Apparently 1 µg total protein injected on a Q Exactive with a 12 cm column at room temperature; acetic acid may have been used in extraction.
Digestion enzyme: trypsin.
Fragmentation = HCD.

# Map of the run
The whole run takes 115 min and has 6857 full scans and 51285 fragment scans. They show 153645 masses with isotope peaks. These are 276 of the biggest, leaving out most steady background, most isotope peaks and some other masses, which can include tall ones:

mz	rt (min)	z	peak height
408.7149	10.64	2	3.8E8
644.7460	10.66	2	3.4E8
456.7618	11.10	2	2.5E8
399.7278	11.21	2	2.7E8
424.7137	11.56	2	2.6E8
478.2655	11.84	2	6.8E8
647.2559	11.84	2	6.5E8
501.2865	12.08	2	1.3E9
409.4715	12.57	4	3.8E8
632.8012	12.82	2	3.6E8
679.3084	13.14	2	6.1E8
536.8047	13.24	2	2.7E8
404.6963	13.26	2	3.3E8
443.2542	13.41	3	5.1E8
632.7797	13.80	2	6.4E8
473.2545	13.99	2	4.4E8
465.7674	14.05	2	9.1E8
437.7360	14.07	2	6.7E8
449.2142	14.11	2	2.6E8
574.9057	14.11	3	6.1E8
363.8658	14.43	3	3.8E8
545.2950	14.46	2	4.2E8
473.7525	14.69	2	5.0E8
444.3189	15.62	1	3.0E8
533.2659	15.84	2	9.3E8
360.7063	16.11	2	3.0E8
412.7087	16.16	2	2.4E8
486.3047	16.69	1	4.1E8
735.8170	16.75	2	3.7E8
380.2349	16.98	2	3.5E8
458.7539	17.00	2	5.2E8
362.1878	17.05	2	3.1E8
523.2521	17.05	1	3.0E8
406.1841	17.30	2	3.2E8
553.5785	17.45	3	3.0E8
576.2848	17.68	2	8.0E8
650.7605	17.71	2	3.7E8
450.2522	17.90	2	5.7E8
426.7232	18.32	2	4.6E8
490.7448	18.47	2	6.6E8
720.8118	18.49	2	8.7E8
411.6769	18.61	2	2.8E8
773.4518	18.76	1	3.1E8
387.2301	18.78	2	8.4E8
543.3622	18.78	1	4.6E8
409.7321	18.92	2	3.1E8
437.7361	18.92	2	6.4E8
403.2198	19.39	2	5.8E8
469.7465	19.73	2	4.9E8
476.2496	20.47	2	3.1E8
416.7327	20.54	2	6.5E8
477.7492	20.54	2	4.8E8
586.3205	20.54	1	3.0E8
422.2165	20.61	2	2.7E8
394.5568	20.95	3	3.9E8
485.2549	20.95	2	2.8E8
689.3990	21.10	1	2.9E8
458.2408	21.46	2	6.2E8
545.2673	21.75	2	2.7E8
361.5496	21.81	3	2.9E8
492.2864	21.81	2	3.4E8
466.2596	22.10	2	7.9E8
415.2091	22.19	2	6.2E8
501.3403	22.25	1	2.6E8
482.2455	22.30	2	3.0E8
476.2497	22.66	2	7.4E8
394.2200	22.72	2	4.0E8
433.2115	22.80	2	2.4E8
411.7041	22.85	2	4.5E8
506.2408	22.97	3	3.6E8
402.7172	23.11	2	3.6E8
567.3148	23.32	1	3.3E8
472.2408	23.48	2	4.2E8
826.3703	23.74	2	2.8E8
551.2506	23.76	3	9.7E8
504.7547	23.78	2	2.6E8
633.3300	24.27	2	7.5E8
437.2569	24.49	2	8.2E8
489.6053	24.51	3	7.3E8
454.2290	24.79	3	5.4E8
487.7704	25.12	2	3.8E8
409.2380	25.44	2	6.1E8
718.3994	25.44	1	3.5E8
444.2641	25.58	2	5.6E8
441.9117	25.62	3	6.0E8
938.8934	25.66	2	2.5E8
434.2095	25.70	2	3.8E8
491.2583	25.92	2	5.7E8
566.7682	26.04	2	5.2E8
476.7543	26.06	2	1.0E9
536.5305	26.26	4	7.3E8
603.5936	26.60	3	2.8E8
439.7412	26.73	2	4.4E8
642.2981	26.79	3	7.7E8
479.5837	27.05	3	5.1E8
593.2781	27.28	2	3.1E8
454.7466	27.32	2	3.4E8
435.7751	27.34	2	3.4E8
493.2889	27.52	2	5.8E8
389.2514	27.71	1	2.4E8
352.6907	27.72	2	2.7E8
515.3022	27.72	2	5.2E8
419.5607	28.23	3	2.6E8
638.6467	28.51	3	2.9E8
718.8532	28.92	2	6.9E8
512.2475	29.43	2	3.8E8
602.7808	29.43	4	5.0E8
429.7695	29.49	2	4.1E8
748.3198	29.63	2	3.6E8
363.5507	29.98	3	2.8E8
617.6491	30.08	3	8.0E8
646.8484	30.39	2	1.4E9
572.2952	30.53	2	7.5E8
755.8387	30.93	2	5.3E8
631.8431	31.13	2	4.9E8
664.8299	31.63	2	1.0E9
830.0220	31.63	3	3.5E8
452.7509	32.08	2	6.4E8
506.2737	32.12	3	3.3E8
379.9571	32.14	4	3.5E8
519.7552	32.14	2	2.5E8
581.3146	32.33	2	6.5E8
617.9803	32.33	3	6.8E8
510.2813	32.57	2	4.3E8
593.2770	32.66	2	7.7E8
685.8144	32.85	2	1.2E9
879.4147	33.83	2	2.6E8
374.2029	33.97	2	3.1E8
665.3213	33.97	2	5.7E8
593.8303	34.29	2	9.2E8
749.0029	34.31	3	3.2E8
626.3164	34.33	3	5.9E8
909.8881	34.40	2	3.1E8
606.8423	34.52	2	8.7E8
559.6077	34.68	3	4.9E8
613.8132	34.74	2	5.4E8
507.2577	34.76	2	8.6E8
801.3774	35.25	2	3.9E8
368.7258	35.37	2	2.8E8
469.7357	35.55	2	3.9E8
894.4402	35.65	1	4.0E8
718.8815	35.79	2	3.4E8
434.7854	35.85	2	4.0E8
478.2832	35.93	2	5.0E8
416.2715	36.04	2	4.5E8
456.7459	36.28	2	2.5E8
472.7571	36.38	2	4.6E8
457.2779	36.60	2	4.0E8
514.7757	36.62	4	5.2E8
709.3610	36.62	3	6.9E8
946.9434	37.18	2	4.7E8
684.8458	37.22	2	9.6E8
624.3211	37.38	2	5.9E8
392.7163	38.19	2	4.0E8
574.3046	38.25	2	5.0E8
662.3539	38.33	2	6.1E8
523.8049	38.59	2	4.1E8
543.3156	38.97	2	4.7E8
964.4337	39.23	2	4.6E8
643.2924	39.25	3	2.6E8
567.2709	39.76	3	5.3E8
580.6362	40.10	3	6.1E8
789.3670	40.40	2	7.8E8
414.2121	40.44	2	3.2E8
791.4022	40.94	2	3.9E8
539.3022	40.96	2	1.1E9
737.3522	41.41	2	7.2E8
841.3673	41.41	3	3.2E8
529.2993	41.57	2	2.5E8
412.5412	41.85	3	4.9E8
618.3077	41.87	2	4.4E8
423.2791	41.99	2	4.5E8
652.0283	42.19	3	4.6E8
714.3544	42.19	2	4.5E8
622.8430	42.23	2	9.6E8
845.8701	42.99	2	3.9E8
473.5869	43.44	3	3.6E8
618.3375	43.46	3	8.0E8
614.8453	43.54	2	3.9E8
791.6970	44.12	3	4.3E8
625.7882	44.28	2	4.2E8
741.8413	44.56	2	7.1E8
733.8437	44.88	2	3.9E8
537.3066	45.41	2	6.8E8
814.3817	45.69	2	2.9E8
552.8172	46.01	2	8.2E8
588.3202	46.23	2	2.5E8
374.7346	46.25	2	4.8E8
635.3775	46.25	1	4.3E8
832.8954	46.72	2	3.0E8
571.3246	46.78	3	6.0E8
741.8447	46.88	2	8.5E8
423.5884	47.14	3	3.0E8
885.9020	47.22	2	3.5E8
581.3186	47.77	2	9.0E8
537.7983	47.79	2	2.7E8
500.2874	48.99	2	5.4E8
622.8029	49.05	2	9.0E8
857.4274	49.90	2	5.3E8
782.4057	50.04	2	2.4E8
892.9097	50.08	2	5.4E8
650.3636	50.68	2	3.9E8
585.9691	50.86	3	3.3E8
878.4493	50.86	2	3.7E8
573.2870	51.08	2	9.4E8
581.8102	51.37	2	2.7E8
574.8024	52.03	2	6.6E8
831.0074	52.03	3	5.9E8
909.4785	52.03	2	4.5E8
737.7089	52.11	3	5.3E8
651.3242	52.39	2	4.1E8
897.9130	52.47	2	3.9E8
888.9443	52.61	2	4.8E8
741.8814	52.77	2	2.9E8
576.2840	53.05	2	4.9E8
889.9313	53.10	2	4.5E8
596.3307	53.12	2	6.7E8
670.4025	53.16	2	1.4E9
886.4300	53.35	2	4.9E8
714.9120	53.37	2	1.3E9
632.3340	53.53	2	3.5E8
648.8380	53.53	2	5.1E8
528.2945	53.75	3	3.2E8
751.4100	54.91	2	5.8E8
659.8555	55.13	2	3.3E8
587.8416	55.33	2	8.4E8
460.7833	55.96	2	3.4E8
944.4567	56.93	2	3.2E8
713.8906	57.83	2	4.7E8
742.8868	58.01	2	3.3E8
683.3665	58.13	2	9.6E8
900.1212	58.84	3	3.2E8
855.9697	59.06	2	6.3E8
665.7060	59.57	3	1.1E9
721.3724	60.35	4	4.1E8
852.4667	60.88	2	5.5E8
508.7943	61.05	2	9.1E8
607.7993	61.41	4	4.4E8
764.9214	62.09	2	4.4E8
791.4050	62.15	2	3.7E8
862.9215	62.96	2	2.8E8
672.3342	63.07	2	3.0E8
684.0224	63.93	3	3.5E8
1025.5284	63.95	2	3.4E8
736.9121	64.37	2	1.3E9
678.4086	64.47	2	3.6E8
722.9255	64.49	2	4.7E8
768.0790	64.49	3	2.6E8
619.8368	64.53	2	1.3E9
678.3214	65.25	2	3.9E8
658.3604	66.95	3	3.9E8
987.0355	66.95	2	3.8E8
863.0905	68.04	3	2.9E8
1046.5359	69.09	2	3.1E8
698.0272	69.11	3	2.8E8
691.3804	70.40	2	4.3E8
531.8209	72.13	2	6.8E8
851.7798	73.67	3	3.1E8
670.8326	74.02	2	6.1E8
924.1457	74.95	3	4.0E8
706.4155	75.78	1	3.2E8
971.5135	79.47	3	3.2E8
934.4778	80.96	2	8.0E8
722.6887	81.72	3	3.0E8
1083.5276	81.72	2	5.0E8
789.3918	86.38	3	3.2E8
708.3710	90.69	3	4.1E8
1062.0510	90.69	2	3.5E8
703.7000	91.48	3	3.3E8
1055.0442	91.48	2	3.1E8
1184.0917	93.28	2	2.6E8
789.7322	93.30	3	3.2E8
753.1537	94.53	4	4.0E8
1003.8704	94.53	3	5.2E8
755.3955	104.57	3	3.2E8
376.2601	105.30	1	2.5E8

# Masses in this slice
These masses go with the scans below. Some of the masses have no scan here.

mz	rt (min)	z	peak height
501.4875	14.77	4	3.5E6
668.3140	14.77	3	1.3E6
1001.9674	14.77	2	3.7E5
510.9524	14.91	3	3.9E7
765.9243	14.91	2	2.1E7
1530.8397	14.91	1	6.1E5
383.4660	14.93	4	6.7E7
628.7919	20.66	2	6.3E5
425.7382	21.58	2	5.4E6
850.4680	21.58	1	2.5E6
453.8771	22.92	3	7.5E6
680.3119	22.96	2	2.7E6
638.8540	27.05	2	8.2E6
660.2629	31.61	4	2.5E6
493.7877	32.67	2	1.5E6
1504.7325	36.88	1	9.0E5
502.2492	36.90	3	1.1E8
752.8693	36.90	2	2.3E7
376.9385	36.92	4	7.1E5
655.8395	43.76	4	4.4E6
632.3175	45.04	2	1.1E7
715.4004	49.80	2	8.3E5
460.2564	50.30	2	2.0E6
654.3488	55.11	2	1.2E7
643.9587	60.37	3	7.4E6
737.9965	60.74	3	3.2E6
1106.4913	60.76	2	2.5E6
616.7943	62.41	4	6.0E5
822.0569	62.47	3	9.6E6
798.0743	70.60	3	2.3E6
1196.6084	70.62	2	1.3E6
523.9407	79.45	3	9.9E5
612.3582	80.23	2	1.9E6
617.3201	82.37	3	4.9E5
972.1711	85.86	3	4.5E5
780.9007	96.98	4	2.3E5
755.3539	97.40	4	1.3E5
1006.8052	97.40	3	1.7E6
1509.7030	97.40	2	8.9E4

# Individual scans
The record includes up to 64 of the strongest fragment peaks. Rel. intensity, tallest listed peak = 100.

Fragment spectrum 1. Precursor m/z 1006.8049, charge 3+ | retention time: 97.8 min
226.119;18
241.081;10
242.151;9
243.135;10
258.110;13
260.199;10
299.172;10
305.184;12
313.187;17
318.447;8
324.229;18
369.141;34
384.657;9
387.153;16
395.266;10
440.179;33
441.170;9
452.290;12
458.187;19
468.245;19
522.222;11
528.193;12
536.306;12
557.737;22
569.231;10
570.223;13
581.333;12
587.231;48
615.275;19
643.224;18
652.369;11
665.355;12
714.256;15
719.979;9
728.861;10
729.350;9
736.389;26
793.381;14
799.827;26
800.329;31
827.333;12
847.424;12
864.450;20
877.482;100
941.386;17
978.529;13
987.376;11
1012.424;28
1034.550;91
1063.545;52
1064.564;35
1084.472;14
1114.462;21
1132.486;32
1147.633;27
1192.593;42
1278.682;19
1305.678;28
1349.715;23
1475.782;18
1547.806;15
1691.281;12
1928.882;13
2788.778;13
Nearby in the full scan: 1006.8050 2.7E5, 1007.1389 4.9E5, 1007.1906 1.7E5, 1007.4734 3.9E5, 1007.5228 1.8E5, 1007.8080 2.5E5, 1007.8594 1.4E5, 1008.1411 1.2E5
Explained peaks: 241.081 is b2-H2O; 260.199 is y2; 299.172 is int(ALN); 313.187 is int(IQA); 369.141 is b3-H2O; 387.153 is b3; 440.179 is b4-H2O; 441.170 is b4-NH3; 458.187 is b4; 528.193 is int(PDGEE); 536.306 is y4; 569.231 is b5-H2O; 587.231 is b5; 643.224 is int(PDGEED); 665.355 is y5; 736.389 is y6; 847.424 is y7-NH3; 864.450 is y7; 1034.550 is y9; 1147.633 is y10; 1278.682 is y11; 1349.715 is y12
Best match: EEQAEPDGEEDALNAAAMLGIQAEEFLK 90%

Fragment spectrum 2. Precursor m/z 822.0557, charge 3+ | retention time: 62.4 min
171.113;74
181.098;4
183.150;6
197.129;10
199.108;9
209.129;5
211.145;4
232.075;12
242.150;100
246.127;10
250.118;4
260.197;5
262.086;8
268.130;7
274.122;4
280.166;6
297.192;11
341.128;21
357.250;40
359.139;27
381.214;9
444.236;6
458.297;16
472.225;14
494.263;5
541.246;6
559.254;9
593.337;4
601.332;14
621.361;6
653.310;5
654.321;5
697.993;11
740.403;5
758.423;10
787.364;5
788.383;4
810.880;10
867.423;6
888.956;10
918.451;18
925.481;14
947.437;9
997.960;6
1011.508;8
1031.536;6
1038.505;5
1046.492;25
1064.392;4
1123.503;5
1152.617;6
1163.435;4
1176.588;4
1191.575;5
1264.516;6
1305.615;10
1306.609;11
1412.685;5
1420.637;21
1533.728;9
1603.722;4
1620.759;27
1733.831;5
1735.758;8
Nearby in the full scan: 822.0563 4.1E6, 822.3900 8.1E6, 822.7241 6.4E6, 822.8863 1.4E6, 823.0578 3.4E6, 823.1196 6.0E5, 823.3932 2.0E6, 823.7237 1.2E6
Explained peaks: 171.113 is b2; 181.098 is int(PT-H2O); 183.150 is int(PL-CO); 199.108 is int(PT); 211.145 is int(PL); 242.150 is b3; 246.127 is int(C[Carbamidomethyl]I-CO); 260.197 is y2; 262.086 is int(TC[Carbamidomethyl]); 274.122 is int(C[Carbamidomethyl]I); 341.128 is int(PTC[Carbamidomethyl]-H2O); 357.250 is y3; 359.139 is int(PTC[Carbamidomethyl]); 458.297 is y4; 472.225 is int(PTC[Carbamidomethyl]I); 559.254 is int(PTC[Carbamidomethyl]IS); 621.361 is y5; 653.310 is y10++; 740.403 is y6-H2O; 758.423 is y6; 810.880 is y13++; 867.423 is y14++; 918.451 is y7; 947.437 is y15++; 997.960 is y16++; 1031.536 is y8; 1046.492 is y17++; 1191.575 is y9; 1305.615 is y10; 1306.609 is y10 isotope; 1420.637 is y11; 1533.728 is y12; 1603.722 is y13-NH3; 1620.759 is y13; 1733.831 is y14
Best match: GIAMPTC[Carbamidomethyl]ISIDNC[Carbamidomethyl]IC[Carbamidomethyl]HYTPLK 99%

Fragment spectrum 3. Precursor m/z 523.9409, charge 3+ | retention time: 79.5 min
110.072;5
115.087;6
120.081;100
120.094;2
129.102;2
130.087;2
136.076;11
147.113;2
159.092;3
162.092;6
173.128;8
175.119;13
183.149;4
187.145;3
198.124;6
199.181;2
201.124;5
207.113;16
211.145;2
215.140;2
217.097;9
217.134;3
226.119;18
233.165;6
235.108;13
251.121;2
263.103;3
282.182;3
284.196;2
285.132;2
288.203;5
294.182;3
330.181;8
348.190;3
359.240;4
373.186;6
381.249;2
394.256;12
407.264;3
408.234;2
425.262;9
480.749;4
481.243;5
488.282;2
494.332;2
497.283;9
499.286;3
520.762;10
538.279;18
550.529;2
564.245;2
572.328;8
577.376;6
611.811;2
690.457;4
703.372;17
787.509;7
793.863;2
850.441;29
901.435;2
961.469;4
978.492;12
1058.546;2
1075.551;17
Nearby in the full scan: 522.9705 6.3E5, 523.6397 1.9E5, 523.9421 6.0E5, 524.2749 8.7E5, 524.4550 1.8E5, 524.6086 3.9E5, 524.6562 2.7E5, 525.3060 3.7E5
Explained peaks: 110.072 is imm H; 120.081 is imm F; 173.128 is int(SL-CO); 175.119 is y1; 198.124 is int(PQ-CO); 201.124 is int(SL); 207.113 is a2; 217.097 is b2-H2O; 226.119 is int(PQ); 235.108 is b2; 288.203 is y2; 330.181 is b3-H2O; 348.190 is b3; 373.186 is int(FPQ); 408.234 is y3-NH3; 425.262 is y3; 481.243 is y7-NH3++; 538.279 is y8++; 572.328 is y4; 611.811 is y9++; 703.372 is y5; 850.441 is y6; 961.469 is y7-NH3; 978.492 is y7; 1075.551 is y8
Best match: FSLFPQFMFHLR 99%

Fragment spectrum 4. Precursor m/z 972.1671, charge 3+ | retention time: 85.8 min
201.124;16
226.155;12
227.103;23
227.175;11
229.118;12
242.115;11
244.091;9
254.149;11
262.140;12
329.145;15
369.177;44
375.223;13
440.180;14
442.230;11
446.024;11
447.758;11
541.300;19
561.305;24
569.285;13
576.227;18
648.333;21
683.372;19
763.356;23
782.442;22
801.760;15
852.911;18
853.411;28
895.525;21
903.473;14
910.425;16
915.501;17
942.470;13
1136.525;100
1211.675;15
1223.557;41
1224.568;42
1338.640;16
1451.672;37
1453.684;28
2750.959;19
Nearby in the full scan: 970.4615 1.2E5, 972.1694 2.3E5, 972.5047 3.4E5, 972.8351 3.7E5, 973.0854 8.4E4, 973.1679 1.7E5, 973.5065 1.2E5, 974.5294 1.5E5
Explained peaks: 201.124 is int(LS); 227.103 is int(PE); 227.175 is b2; 229.118 is int(LD); 242.115 is int(SPG); 254.149 is int(PGV); 262.140 is y2; 329.145 is int(NDV); 369.177 is int(PGVD); 375.223 is y3; 561.305 is y4; 576.227 is int(PEFDS); 648.333 is y5; 683.372 is b6; 763.356 is y6; 782.442 is b7; 852.911 is y15++; 853.411 is y15++ isotope; 895.525 is b8; 910.425 is y7; 1136.525 is y9; 1223.557 is y10; 1224.568 is y10 isotope; 1451.672 is y12
Best match: LLQNDVVILDSPGVDLSPEFDSWIDK 99%

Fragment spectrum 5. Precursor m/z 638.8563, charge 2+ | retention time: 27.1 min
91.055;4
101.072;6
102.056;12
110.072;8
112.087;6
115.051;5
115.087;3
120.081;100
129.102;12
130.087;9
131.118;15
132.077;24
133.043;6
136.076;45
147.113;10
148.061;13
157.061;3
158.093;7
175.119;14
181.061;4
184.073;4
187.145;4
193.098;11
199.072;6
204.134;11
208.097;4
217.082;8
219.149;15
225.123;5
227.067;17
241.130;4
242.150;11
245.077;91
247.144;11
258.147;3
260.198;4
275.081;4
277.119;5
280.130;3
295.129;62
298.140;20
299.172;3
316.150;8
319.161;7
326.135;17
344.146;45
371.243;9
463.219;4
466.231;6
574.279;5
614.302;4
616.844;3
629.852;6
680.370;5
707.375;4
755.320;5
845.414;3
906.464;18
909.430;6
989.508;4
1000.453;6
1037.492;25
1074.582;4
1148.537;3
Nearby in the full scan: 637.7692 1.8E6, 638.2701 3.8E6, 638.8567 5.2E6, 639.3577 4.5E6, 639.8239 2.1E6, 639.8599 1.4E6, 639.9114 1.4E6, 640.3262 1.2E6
Explained peaks: 102.056 is imm E; 112.087 is imm R-NH3; 136.076 is imm Y; 158.093 is y1-NH3; 175.119 is y1; 187.145 is a2; 299.172 is b5++; 371.243 is b3; 629.852 is prec-H2O++; 680.370 is y6; 906.464 is y8; 989.508 is b9
Best match: ITRPETAYGLR 45%; alternatively other 55%

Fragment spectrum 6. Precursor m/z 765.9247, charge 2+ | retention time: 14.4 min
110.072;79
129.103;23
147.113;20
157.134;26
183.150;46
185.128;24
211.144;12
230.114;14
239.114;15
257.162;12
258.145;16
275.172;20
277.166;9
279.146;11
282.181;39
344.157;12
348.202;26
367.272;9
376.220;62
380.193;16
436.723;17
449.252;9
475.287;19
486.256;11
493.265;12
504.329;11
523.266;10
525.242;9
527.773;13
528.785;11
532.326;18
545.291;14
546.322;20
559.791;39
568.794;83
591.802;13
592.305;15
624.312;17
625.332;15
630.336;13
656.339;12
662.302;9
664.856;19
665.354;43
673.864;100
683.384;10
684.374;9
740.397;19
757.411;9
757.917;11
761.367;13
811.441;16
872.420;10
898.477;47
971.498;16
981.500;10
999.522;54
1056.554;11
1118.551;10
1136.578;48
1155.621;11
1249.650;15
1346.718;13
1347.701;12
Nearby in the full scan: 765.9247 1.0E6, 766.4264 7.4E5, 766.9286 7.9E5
Explained peaks: 110.072 is imm H; 129.103 is y1-H2O; 147.113 is y1; 157.134 is a2; 183.150 is int(LP-CO); 185.128 is b2; 211.144 is int(LP); 230.114 is int(TQ); 239.114 is int(HT); 257.162 is y2-H2O; 258.145 is y2-NH3; 275.172 is y2; 282.181 is b3; 348.202 is int(PIH); 376.220 is y3; 449.252 is int(PIHT); 475.287 is y4; 493.265 is b10++; 504.329 is a5; 528.785 is b11++; 532.326 is b5; 546.322 is y5; 559.791 is y11-H2O++; 568.794 is y11++; 625.332 is y12++; 664.856 is y13-H2O++; 665.354 is y13-NH3++; 673.864 is y13++; 683.384 is y6; 740.397 is y7; 757.411 is prec-NH3++; 757.917 is prec-NH3++ isotope; 811.441 is y8; 898.477 is y9; 999.522 is y10; 1056.554 is b11; 1136.578 is y11; 1155.621 is b12; 1346.718 is y13
Best match: ALPIHTSAGHAVTQK 99%

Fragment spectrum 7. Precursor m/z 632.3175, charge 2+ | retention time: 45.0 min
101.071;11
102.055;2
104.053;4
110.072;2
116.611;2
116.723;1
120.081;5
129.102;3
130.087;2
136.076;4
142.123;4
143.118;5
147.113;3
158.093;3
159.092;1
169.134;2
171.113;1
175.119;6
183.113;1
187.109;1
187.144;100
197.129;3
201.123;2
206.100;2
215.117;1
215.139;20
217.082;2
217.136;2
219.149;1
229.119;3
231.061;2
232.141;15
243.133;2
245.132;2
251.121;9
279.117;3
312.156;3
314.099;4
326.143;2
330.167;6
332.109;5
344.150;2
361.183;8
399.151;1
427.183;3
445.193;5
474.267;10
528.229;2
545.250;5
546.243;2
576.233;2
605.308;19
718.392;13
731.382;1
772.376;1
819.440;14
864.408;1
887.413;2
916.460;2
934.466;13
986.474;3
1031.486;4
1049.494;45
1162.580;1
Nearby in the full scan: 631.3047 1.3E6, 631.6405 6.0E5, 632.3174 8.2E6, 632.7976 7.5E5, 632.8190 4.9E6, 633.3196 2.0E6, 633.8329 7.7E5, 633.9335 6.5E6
Explained peaks: 102.055 is imm E; 104.053 is imm M; 158.093 is y1-NH3; 175.119 is y1; 187.144 is a2; 197.129 is b2-H2O; 201.123 is int(LD-CO); 215.117 is y2-NH3; 215.139 is b2; 217.082 is int(DT); 217.136 is int(LM-CO); 229.119 is int(LD); 231.061 is int(DD); 232.141 is y2; 243.133 is int(IE); 245.132 is int(LM); 312.156 is b3-H2O; 314.099 is int(DDT-H2O); 330.167 is b3; 332.109 is int(DDT); 361.183 is y3; 427.183 is b4-H2O; 445.193 is b4; 474.267 is y4; 528.229 is b5-H2O; 546.243 is b5; 605.308 is y5; 718.392 is y6; 819.440 is y7; 916.460 is y8-H2O; 934.466 is y8; 1031.486 is y9-H2O; 1049.494 is y9; 1162.580 is y10
Best match: TLDDTLMIEGR 99%

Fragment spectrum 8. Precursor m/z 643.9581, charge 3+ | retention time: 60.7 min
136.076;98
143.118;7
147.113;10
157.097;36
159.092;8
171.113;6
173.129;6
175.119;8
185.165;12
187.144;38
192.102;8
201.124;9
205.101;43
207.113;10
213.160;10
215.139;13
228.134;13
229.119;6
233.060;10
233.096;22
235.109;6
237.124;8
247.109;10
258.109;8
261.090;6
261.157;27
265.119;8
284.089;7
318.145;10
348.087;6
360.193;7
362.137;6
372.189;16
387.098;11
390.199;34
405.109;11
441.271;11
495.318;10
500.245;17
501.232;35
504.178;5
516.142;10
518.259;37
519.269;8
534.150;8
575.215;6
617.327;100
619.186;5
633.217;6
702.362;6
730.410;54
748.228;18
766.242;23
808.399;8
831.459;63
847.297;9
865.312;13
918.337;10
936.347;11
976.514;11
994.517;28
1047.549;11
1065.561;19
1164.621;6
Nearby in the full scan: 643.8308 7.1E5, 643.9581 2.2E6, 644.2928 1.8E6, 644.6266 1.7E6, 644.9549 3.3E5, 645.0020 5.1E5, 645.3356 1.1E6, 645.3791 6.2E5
Explained peaks: 136.076 is imm Y; 143.118 is int(VA-CO); 147.113 is y1; 171.113 is int(VA); 185.165 is int(IV-CO); 187.144 is int(TI-CO); 201.124 is int(EV-CO); 205.101 is a2; 207.113 is int(AY-CO); 213.160 is int(IV); 215.139 is int(TI); 228.134 is int(VQ); 229.119 is int(EV); 233.060 is int(CE); 233.096 is b2; 235.109 is int(AY); 237.124 is int(YT-CO); 247.109 is int(YT-H2O); 258.109 is int(QE); 261.090 is int(ME); 261.157 is y3; 265.119 is int(YT); 348.087 is int(DCE); 362.137 is b3; 372.189 is y4-H2O; 390.199 is y4; 405.109 is int(EGDC); 500.245 is y5-H2O; 501.232 is y5-NH3; 518.259 is y5; 617.327 is y6; 619.186 is b6-H2O; 730.410 is y7; 748.228 is b7-H2O; 766.242 is b7; 831.459 is y8; 847.297 is b8-H2O; 865.312 is b8; 918.337 is b9-H2O; 936.347 is b9; 976.514 is y9-H2O; 994.517 is y9; 1047.549 is y10-H2O; 1065.561 is y10; 1164.621 is y11
Best match: TMEGDCEVAYTIVQEGGK 99%

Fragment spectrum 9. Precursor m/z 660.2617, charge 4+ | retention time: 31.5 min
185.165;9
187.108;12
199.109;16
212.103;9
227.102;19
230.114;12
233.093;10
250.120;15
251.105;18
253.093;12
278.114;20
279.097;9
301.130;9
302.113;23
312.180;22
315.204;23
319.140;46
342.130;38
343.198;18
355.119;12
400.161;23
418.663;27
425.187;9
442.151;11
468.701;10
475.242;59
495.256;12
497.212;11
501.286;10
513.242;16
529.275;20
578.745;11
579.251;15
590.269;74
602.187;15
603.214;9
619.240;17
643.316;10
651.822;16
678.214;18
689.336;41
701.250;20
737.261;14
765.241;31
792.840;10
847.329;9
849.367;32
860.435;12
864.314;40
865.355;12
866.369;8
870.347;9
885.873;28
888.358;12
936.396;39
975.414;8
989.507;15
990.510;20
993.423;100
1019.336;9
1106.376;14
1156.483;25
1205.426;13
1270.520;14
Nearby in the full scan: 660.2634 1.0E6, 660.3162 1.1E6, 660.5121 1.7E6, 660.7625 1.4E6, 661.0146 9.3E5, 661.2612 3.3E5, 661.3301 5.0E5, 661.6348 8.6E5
Explained peaks: 187.108 is b2; 199.109 is int(PE-CO); 227.102 is int(PE); 250.120 is int(YN-CO); 251.105 is int(DY-CO); 278.114 is int(YN); 279.097 is int(DY); 301.130 is int(YH); 312.180 is y2; 319.140 is a3; 342.130 is int(PED); 355.119 is int(C[Carbamidomethyl]GH); 425.187 is y6++; 442.151 is int(SC[Carbamidomethyl]GH); 468.701 is y7++; 475.242 is y3; 497.212 is y8++; 578.745 is y9++; 579.251 is y9++ isotope; 590.269 is y4; 603.214 is b10++; 619.240 is int(PEDYN); 689.336 is y5; 701.250 is b6; 849.367 is y6; 864.314 is b7; 936.396 is y7; 975.414 is y8-H2O; 993.423 is y8; 1156.483 is y9; 1205.426 is b10; 1270.520 is y10
Best match: VSC[Carbamidomethyl]GHC[Carbamidomethyl]YPEDYNYGSC[Carbamidomethyl]VDYHR 99%

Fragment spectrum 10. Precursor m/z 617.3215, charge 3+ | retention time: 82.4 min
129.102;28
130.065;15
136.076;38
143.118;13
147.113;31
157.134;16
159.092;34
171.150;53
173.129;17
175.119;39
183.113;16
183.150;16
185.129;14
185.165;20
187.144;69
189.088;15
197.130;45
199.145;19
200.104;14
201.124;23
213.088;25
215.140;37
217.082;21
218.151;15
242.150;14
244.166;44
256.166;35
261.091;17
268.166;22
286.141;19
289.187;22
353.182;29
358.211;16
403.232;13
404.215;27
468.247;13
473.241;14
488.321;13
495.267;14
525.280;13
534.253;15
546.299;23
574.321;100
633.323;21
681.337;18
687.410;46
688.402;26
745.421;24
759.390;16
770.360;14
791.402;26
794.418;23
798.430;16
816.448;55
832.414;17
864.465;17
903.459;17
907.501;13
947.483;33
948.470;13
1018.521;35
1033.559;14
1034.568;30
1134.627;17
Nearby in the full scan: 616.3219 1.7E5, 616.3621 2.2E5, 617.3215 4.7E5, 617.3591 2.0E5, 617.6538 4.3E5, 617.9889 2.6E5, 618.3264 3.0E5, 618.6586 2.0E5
Explained peaks: 129.102 is y1-H2O; 147.113 is y1; 201.124 is y2-NH3; 218.151 is y2; 286.141 is int(GVE); 289.187 is y3; 404.215 is y4; 534.253 is b5; 574.321 is y6; 633.323 is b6; 687.410 is y7; 798.430 is y8-H2O; 816.448 is y8; 832.414 is b8; 903.459 is b9; 947.483 is y9; 1018.521 is y10
Best match: FGVETVAQAMEIGLDAAK 99%

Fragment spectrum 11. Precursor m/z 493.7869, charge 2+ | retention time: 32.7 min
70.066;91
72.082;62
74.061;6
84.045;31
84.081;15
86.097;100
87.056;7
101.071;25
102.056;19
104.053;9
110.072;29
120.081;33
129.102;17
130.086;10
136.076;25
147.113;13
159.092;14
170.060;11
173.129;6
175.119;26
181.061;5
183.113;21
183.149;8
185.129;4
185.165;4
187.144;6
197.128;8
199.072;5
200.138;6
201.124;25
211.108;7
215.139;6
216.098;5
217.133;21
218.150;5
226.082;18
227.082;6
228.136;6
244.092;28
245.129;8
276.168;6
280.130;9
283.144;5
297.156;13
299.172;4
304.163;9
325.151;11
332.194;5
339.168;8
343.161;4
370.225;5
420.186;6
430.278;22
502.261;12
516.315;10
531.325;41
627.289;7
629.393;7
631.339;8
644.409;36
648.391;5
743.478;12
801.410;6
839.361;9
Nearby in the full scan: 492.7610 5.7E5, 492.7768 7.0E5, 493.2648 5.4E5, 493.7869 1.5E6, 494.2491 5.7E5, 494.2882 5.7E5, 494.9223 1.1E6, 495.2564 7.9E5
Explained peaks: 72.082 is imm V; 74.061 is imm T; 84.045 is imm E-H2O; 86.097 is imm L/I; 87.056 is imm N; 102.056 is a1; 175.119 is y1; 216.098 is a2; 226.082 is b2-H2O; 244.092 is b2; 325.151 is b3-H2O; 343.161 is b3; 430.278 is y4; 531.325 is y5; 644.409 is y6; 743.478 is y7
Best match: ENVLTGVVR 90%

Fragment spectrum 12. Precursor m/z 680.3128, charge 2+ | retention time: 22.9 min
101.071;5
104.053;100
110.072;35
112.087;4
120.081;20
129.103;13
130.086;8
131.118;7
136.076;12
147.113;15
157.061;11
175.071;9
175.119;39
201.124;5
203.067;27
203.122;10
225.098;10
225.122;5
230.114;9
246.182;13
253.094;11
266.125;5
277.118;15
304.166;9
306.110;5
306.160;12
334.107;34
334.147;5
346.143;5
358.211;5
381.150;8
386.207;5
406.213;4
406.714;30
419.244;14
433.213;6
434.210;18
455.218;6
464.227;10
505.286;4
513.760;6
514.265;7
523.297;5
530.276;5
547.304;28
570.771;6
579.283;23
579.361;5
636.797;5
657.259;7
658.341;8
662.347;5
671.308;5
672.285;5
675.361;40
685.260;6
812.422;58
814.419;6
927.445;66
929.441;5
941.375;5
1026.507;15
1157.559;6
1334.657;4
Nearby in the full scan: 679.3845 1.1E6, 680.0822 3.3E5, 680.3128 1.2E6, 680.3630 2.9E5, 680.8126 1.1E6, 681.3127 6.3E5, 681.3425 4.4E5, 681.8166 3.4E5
Explained peaks: 101.071 is imm Q; 104.053 is imm M; 110.072 is imm H; 112.087 is imm R-NH3; 175.071 is a2; 175.119 is y1; 203.067 is b2; 225.098 is int(DH-CO); 253.094 is int(DH); 266.125 is int(HQ); 306.110 is a3; 306.160 is y2; 334.107 is b3; 346.143 is int(DMV); 381.150 is int(DHQ); 406.714 is y6++; 419.244 is y3; 455.218 is y7-H2O++; 464.227 is y7++; 513.760 is y8++; 514.265 is y8++ isotope; 530.276 is y4-NH3; 547.304 is y4; 570.771 is y9-NH3++; 579.283 is y9++; 636.797 is y10++; 658.341 is y5-NH3; 671.308 is prec-H2O++; 675.361 is y5; 685.260 is b6; 812.422 is y6; 927.445 is y7; 941.375 is b8; 1026.507 is y8; 1157.559 is y9
Best match: SDMVDHQQLMR 99%

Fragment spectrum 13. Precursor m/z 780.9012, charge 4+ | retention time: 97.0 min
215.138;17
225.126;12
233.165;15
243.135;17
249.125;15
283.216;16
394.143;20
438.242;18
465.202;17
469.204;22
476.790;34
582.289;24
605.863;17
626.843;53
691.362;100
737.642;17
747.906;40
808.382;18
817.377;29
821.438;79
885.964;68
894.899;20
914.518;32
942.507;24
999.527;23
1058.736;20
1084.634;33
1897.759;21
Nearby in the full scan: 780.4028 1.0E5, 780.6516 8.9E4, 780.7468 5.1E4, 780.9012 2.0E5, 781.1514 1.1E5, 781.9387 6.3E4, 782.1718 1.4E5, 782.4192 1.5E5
Explained peaks: 215.138 is int(TI); 225.126 is int(EL-H2O); 243.135 is int(EL); 394.143 is b3; 469.204 is int(PNGAE); 476.790 is y8++; 582.289 is int(PNGAEL); 626.843 is y11++; 691.362 is y12++; 747.906 is y13++; 821.438 is y14++; 885.964 is y15++; 942.507 is y16++
Best match: FMDLFPNGAELLEFLEANDNPRPVTIR selected as M+2 80%; alternatively FMDLFPN[Deamidated]GAELLEFLEANDNPRPVTIR selected as M+1 5%

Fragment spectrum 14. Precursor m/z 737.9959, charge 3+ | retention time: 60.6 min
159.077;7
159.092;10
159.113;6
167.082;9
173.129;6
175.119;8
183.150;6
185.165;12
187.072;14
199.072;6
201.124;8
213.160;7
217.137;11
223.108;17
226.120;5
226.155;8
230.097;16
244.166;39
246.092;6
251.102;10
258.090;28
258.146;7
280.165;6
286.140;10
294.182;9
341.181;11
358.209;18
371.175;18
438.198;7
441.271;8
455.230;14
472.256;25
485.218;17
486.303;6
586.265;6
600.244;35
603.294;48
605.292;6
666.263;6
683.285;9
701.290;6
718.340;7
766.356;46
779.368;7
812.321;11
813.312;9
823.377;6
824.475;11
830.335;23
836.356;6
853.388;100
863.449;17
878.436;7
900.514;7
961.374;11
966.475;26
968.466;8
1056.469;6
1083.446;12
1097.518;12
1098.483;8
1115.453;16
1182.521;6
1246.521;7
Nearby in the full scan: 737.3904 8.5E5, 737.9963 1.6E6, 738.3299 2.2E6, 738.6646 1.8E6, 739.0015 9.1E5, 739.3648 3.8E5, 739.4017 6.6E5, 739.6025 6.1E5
Explained peaks: 159.077 is a2; 173.129 is int(LS-CO); 187.072 is b2; 201.124 is int(LS); 223.108 is int(SY-CO); 226.155 is y2-H2O; 230.097 is int(PC[Carbamidomethyl]-CO); 244.166 is y2; 246.092 is int(MN); 251.102 is int(SY); 258.090 is int(PC[Carbamidomethyl]); 258.146 is a3; 286.140 is b3; 341.181 is y3-NH3; 358.209 is y3; 371.175 is int(PC[Carbamidomethyl]L); 455.230 is y4-NH3; 472.256 is y4; 485.218 is int(PC[Carbamidomethyl]LN); 586.265 is y5-NH3; 600.244 is int(PC[Carbamidomethyl]LND); 603.294 is y5; 701.290 is int(PC[Carbamidomethyl]LNDT); 766.356 is y6; 836.356 is y7-NH3; 853.388 is y7; 966.475 is y8; 1097.518 is y9; 1246.521 is b11
Best match: ADVPC[Carbamidomethyl]LNDTEMLSYMNNPK 99%

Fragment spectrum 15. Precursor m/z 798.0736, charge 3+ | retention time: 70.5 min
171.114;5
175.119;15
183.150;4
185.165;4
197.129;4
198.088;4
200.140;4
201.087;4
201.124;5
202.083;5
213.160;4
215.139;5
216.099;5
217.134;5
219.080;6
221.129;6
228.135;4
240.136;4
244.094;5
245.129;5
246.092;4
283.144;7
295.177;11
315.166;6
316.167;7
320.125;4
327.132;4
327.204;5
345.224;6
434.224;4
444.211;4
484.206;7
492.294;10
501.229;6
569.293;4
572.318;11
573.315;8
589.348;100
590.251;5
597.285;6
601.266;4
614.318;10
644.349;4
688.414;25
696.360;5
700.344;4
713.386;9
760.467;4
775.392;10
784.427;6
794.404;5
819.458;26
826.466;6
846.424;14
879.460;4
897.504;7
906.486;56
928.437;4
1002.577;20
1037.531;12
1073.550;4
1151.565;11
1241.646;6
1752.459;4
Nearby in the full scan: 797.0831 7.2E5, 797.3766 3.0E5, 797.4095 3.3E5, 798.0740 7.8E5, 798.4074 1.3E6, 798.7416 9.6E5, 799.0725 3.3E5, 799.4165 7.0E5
Explained peaks: 171.114 is b2; 175.119 is y1; 185.165 is int(IV-CO); 197.129 is int(VP); 198.088 is int(GGT-H2O); 200.140 is int(NI-CO); 202.083 is int(SN); 213.160 is int(IV); 216.099 is int(GGT); 217.134 is int(PF-CO); 219.080 is int(MS); 228.135 is int(NI); 244.094 is int(EN); 245.129 is int(PF); 246.092 is int(NM); 295.177 is y5++; 315.166 is int(SNI); 316.167 is int(PFA); 327.204 is int(NIV); 345.224 is y3; 444.211 is int(ESNI); 484.206 is b5-NH3; 492.294 is y4; 501.229 is b5; 572.318 is y5-NH3; 589.348 is y5; 597.285 is b6-NH3; 614.318 is b6; 688.414 is y6; 696.360 is b7-NH3; 713.386 is b7; 819.458 is y7; 826.466 is b8; 897.504 is b9; 906.486 is y8; 1037.531 is y9; 1151.565 is y10; 1241.646 is b13
Best match: LGESNIVLAGGTENMSMVPFAVR 99%
Probably mixed in: DGFGFNIAMAGLNGGR [z=2] - 320.125 is b3; 573.315 is y6; 644.349 is y7; 775.392 is y8; 846.424 is y9; 1073.550 is y11

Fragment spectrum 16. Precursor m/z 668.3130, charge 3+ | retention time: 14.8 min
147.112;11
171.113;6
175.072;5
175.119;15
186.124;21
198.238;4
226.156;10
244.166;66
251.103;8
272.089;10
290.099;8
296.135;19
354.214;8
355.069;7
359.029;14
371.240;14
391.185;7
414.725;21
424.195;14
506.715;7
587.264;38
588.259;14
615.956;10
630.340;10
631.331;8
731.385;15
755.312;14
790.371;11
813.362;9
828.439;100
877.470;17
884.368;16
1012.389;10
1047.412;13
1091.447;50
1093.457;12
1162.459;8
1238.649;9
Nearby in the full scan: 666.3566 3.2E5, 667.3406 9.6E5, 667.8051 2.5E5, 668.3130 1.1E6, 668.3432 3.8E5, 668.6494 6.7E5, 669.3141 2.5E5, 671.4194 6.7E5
Explained peaks: 175.119 is y1; 186.124 is y3++; 226.156 is int(KP); 296.135 is b3; 354.214 is y3-NH3; 371.240 is y3; 414.725 is y7++; 424.195 is b4; 630.340 is y5; 731.385 is y6; 790.371 is y14++; 828.439 is y7; 1047.412 is b10
Best match: TGHQC[Carbamidomethyl]SMSTGKPTC[Carbamidomethyl]VPVR 90%

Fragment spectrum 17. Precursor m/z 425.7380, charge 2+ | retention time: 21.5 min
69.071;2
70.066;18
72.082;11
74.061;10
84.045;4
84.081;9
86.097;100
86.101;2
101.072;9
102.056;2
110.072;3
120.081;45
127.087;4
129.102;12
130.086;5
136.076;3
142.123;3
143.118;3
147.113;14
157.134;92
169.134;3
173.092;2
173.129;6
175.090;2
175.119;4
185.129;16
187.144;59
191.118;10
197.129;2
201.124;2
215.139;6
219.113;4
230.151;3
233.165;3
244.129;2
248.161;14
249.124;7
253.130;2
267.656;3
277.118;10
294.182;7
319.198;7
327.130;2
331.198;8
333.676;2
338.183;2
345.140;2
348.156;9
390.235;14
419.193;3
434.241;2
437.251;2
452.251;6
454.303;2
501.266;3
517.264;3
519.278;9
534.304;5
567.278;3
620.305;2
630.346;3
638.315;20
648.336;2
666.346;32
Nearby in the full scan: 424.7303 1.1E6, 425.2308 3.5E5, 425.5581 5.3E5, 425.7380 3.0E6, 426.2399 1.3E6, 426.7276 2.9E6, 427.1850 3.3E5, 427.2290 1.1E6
Explained peaks: 74.061 is imm T; 84.045 is imm E-H2O; 84.081 is imm K-NH3; 86.097 is imm L/I; 102.056 is imm E; 120.081 is imm F; 129.102 is y1-H2O; 130.086 is y1-NH3; 147.113 is y1; 157.134 is a2; 173.092 is int(AT); 185.129 is b2; 230.151 is y2-H2O; 244.129 is int(AAT); 248.161 is y2; 249.124 is int(FE-CO); 277.118 is int(FE); 319.198 is y3; 333.676 is y6++; 348.156 is int(FEA); 390.235 is y4; 419.193 is int(FEAA); 501.266 is y5-H2O; 519.278 is y5; 648.336 is y6-H2O; 666.346 is y6
Best match: AIFEAATK 99%

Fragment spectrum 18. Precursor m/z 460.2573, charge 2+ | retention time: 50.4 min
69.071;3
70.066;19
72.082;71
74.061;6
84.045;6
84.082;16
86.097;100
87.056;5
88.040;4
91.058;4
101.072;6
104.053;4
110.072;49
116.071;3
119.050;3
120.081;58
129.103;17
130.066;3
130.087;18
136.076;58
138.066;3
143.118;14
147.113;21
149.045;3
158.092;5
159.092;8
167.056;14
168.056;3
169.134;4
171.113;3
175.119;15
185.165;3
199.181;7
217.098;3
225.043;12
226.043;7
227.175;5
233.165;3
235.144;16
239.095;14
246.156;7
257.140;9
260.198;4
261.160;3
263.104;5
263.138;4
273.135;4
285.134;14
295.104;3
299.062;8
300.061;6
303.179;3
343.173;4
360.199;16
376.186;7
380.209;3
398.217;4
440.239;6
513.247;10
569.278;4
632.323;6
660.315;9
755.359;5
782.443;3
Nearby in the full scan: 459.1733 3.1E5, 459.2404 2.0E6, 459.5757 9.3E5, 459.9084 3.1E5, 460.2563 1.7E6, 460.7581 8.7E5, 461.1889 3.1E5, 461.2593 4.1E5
Explained peaks: 84.082 is imm K-NH3; 86.097 is imm L/I; 88.040 is imm D; 110.072 is imm H; 120.081 is imm F; 129.103 is y1-H2O; 130.087 is y1-NH3; 147.113 is y1; 257.140 is a2; 260.198 is y2; 285.134 is b2; 376.186 is int(FLD); 380.209 is b3-H2O; 398.217 is b3; 513.247 is b4; 632.323 is a5; 660.315 is b5; 782.443 is y6
Best match: HFLDFIK 99%
Probably mixed in: YVILMWEHAGR [z=3] - 175.119 is y1; 263.138 is b2; 303.179 is y3; 440.239 is y4; 569.278 is y5; 755.359 is y6

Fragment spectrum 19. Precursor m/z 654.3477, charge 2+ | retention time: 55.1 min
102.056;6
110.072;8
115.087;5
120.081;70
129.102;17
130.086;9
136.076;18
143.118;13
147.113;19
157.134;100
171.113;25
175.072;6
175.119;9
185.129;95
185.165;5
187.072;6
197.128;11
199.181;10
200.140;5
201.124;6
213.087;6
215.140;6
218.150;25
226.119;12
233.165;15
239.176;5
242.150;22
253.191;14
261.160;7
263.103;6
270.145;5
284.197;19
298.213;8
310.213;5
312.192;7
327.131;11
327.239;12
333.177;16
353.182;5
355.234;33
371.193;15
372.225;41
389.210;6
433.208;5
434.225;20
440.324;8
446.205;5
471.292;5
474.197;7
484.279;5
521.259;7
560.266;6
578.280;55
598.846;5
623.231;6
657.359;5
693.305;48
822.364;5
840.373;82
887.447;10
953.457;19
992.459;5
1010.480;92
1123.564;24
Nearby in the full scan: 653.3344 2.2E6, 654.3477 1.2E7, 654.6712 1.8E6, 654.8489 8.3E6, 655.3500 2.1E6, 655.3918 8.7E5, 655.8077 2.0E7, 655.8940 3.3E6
Explained peaks: 120.081 is imm F; 129.102 is y1-H2O; 130.086 is y1-NH3; 143.118 is int(IG-CO); 147.113 is y1; 157.134 is a2; 171.113 is int(IG); 185.129 is b2; 187.072 is int(DA); 200.140 is y2-H2O; 201.124 is y2-NH3; 218.150 is y2; 233.165 is int(LF-CO); 261.160 is int(LF); 263.103 is int(FD); 284.197 is int(LIG); 298.213 is b3; 327.239 is a4; 333.177 is y3; 355.234 is b4; 433.208 is int(GLFD); 434.225 is y4; 521.259 is y5; 560.266 is y6-H2O; 578.280 is y6; 693.305 is y7; 822.364 is y8-H2O; 840.373 is y8; 953.457 is y9; 1010.480 is y10; 1123.564 is y11
Best match: ALIGLFDGSTDAK 99%

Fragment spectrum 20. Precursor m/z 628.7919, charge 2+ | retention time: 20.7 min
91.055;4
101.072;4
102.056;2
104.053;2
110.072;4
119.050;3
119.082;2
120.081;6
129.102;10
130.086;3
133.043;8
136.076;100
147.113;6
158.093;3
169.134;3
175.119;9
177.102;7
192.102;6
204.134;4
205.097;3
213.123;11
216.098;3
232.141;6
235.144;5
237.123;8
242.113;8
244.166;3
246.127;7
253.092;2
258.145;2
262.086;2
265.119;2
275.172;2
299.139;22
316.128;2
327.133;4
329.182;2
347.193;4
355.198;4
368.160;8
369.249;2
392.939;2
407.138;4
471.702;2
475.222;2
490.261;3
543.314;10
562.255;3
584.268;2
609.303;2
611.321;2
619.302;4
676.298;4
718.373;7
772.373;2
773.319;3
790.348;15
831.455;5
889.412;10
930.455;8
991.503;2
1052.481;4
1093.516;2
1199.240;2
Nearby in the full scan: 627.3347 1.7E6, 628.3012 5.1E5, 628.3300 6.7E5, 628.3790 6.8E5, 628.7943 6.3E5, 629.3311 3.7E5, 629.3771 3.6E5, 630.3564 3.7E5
Explained peaks: 101.072 is imm Q; 120.081 is imm F; 136.076 is imm Y; 158.093 is y1-NH3; 175.119 is y1; 177.102 is a2; 205.097 is b2; 216.098 is int(SQ); 232.141 is y2; 368.160 is b3; 475.222 is y4; 562.255 is y5; 676.298 is y6; 773.319 is y7-NH3; 790.348 is y7; 889.412 is y8; 1052.481 is y9
Best match: GFYVNNSQDGR 90%

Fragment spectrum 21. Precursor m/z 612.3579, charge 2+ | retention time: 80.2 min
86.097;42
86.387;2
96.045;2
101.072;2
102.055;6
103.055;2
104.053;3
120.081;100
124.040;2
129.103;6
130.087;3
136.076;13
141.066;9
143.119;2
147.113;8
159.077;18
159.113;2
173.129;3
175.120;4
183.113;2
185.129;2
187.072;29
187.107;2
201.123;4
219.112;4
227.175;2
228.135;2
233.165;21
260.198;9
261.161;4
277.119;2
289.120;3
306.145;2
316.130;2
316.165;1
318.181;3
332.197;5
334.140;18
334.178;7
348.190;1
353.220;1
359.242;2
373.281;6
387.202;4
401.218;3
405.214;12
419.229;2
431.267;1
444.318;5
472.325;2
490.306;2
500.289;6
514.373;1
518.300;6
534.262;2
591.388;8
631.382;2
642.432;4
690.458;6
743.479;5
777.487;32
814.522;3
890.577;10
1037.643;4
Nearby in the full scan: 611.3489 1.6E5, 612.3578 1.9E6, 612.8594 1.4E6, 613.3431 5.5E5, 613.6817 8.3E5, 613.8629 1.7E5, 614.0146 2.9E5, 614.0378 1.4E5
Explained peaks: 86.097 is imm L/I; 102.055 is imm E; 120.081 is imm F; 129.103 is y1-H2O; 130.087 is y1-NH3; 147.113 is y1; 159.077 is a2; 159.113 is int(SV-CO); 173.129 is int(IS-CO); 183.113 is int(IS-H2O); 185.129 is int(AL); 187.072 is b2; 187.107 is int(SV); 201.123 is int(IS); 219.112 is int(FA); 227.175 is int(LL); 233.165 is int(FI-CO); 260.198 is y2; 261.161 is int(FI); 277.119 is int(EF); 306.145 is a3; 316.130 is b3-H2O; 316.165 is int(SVF-H2O); 318.181 is int(VFA); 332.197 is int(FAL); 334.140 is b3; 334.178 is int(SVF); 348.190 is int(FIS); 373.281 is y3; 405.214 is int(SVFA); 431.267 is int(VFAL); 444.318 is y4; 534.262 is b5; 591.388 is y5; 690.458 is y6; 777.487 is y7; 890.577 is y8; 1037.643 is y9
Best match: GEFISVFALLK 99%
Probably mixed in: VGLTNYAAAYATGLLLAR [z=3] - 175.120 is y1; 359.242 is y3; 472.325 is y4; 642.432 is y6; 743.479 is y7; 814.522 is y8

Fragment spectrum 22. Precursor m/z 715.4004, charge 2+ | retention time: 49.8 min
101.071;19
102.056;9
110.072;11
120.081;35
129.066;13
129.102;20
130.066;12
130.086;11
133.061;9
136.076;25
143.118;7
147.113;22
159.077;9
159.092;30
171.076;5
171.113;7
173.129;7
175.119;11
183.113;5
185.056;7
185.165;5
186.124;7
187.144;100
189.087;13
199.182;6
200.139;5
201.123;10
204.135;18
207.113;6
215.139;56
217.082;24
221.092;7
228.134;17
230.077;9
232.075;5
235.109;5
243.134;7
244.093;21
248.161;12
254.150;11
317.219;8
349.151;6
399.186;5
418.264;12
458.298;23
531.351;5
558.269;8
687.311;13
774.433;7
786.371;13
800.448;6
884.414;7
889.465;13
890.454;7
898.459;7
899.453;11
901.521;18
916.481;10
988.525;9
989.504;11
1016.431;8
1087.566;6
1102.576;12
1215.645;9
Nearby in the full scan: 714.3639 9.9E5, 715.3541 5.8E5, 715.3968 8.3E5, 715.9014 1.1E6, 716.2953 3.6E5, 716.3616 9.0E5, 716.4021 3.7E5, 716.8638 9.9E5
Explained peaks: 102.056 is imm E; 129.102 is y1-H2O; 130.086 is y1-NH3; 147.113 is y1; 186.124 is y2-H2O; 187.144 is a2; 204.135 is y2; 215.139 is b2; 317.219 is y3; 418.264 is y4; 531.351 is y5; 774.433 is y7; 889.465 is y8; 899.453 is b8; 988.525 is y9; 1102.576 is y10
Best match: TIINVDNELTIGK 99%

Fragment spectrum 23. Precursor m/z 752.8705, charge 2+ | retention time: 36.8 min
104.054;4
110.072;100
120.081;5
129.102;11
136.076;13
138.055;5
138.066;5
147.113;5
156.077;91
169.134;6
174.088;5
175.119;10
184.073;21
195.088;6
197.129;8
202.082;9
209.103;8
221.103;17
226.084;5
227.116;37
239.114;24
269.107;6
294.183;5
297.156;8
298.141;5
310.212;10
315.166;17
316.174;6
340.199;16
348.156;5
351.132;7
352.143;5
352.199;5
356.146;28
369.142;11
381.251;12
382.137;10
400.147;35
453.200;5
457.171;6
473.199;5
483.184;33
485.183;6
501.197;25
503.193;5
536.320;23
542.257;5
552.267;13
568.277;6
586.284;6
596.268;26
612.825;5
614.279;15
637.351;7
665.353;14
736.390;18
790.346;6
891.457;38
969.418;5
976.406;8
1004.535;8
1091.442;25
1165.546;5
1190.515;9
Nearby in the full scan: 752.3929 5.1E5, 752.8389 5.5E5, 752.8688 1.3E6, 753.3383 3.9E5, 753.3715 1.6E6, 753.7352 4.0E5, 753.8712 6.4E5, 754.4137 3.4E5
Explained peaks: 104.054 is imm M; 110.072 is imm H; 138.066 is y1-H2O; 156.077 is y1; 169.134 is int(PV-CO); 197.129 is int(PV); 209.103 is y2-H2O; 221.103 is int(HT-H2O); 227.116 is y2; 239.114 is int(HT); 269.107 is int(MH); 310.212 is int(PVL); 340.199 is y3; 352.199 is int(HTI); 356.146 is int(PEE); 381.251 is int(PVLA); 382.137 is b3-H2O; 400.147 is b3; 453.200 is int(PEEP); 473.199 is a4; 483.184 is b4-H2O; 501.197 is b4; 536.320 is y5; 552.267 is int(PEEPV); 586.284 is a5; 596.268 is b5-H2O; 612.825 is y11-H2O++; 614.279 is b5; 665.353 is y6; 891.457 is y8; 969.418 is b8; 1004.535 is y9; 1165.546 is b10
Best match: MMHTIPEEPVLAH 99%

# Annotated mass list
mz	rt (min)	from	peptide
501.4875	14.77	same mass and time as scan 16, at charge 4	TGHQC[Carbamidomethyl]SMSTGKPTC[Carbamidomethyl]VPVR
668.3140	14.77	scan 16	TGHQC[Carbamidomethyl]SMSTGKPTC[Carbamidomethyl]VPVR
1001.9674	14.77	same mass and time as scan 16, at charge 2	TGHQC[Carbamidomethyl]SMSTGKPTC[Carbamidomethyl]VPVR
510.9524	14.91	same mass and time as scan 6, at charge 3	ALPIHTSAGHAVTQK
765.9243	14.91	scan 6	ALPIHTSAGHAVTQK
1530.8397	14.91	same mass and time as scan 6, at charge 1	ALPIHTSAGHAVTQK
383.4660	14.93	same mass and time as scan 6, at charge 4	ALPIHTSAGHAVTQK
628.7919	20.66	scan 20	GFYVNNSQDGR
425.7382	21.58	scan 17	AIFEAATK
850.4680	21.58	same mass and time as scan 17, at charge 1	AIFEAATK
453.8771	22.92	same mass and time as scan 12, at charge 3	SDMVDHQQLMR
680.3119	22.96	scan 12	SDMVDHQQLMR
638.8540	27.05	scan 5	ITRPETAYGLR (only a guess)
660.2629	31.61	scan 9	VSC[Carbamidomethyl]GHC[Carbamidomethyl]YPEDYNYGSC[Carbamidomethyl]VDYHR
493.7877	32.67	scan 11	ENVLTGVVR
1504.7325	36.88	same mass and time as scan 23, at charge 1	MMHTIPEEPVLAH
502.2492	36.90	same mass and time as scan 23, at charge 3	MMHTIPEEPVLAH
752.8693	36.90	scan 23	MMHTIPEEPVLAH
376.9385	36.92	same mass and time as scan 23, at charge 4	MMHTIPEEPVLAH
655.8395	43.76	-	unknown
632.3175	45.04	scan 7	TLDDTLMIEGR
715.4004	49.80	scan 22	TIINVDNELTIGK
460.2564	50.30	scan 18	HFLDFIK
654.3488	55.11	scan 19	ALIGLFDGSTDAK
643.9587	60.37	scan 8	TMEGDCEVAYTIVQEGGK
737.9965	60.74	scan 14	ADVPC[Carbamidomethyl]LNDTEMLSYMNNPK
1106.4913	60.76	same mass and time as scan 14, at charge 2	ADVPC[Carbamidomethyl]LNDTEMLSYMNNPK
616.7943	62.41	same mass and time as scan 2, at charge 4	GIAMPTC[Carbamidomethyl]ISIDNC[Carbamidomethyl]IC[Carbamidomethyl]HYTPLK
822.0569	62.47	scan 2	GIAMPTC[Carbamidomethyl]ISIDNC[Carbamidomethyl]IC[Carbamidomethyl]HYTPLK
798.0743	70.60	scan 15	LGESNIVLAGGTENMSMVPFAVR
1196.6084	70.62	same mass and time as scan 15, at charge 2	LGESNIVLAGGTENMSMVPFAVR
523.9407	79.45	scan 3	FSLFPQFMFHLR
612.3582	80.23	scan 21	GEFISVFALLK
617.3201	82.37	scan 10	FGVETVAQAMEIGLDAAK
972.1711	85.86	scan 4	LLQNDVVILDSPGVDLSPEFDSWIDK
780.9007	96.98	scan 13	FMDLFPNGAELLEFLEANDNPRPVTIR selected as M+2 (uncertain)
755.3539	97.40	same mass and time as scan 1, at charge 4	EEQAEPDGEEDALNAAAMLGIQAEEFLK
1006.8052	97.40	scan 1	EEQAEPDGEEDALNAAAMLGIQAEEFLK
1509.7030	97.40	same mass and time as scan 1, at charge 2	EEQAEPDGEEDALNAAAMLGIQAEEFLK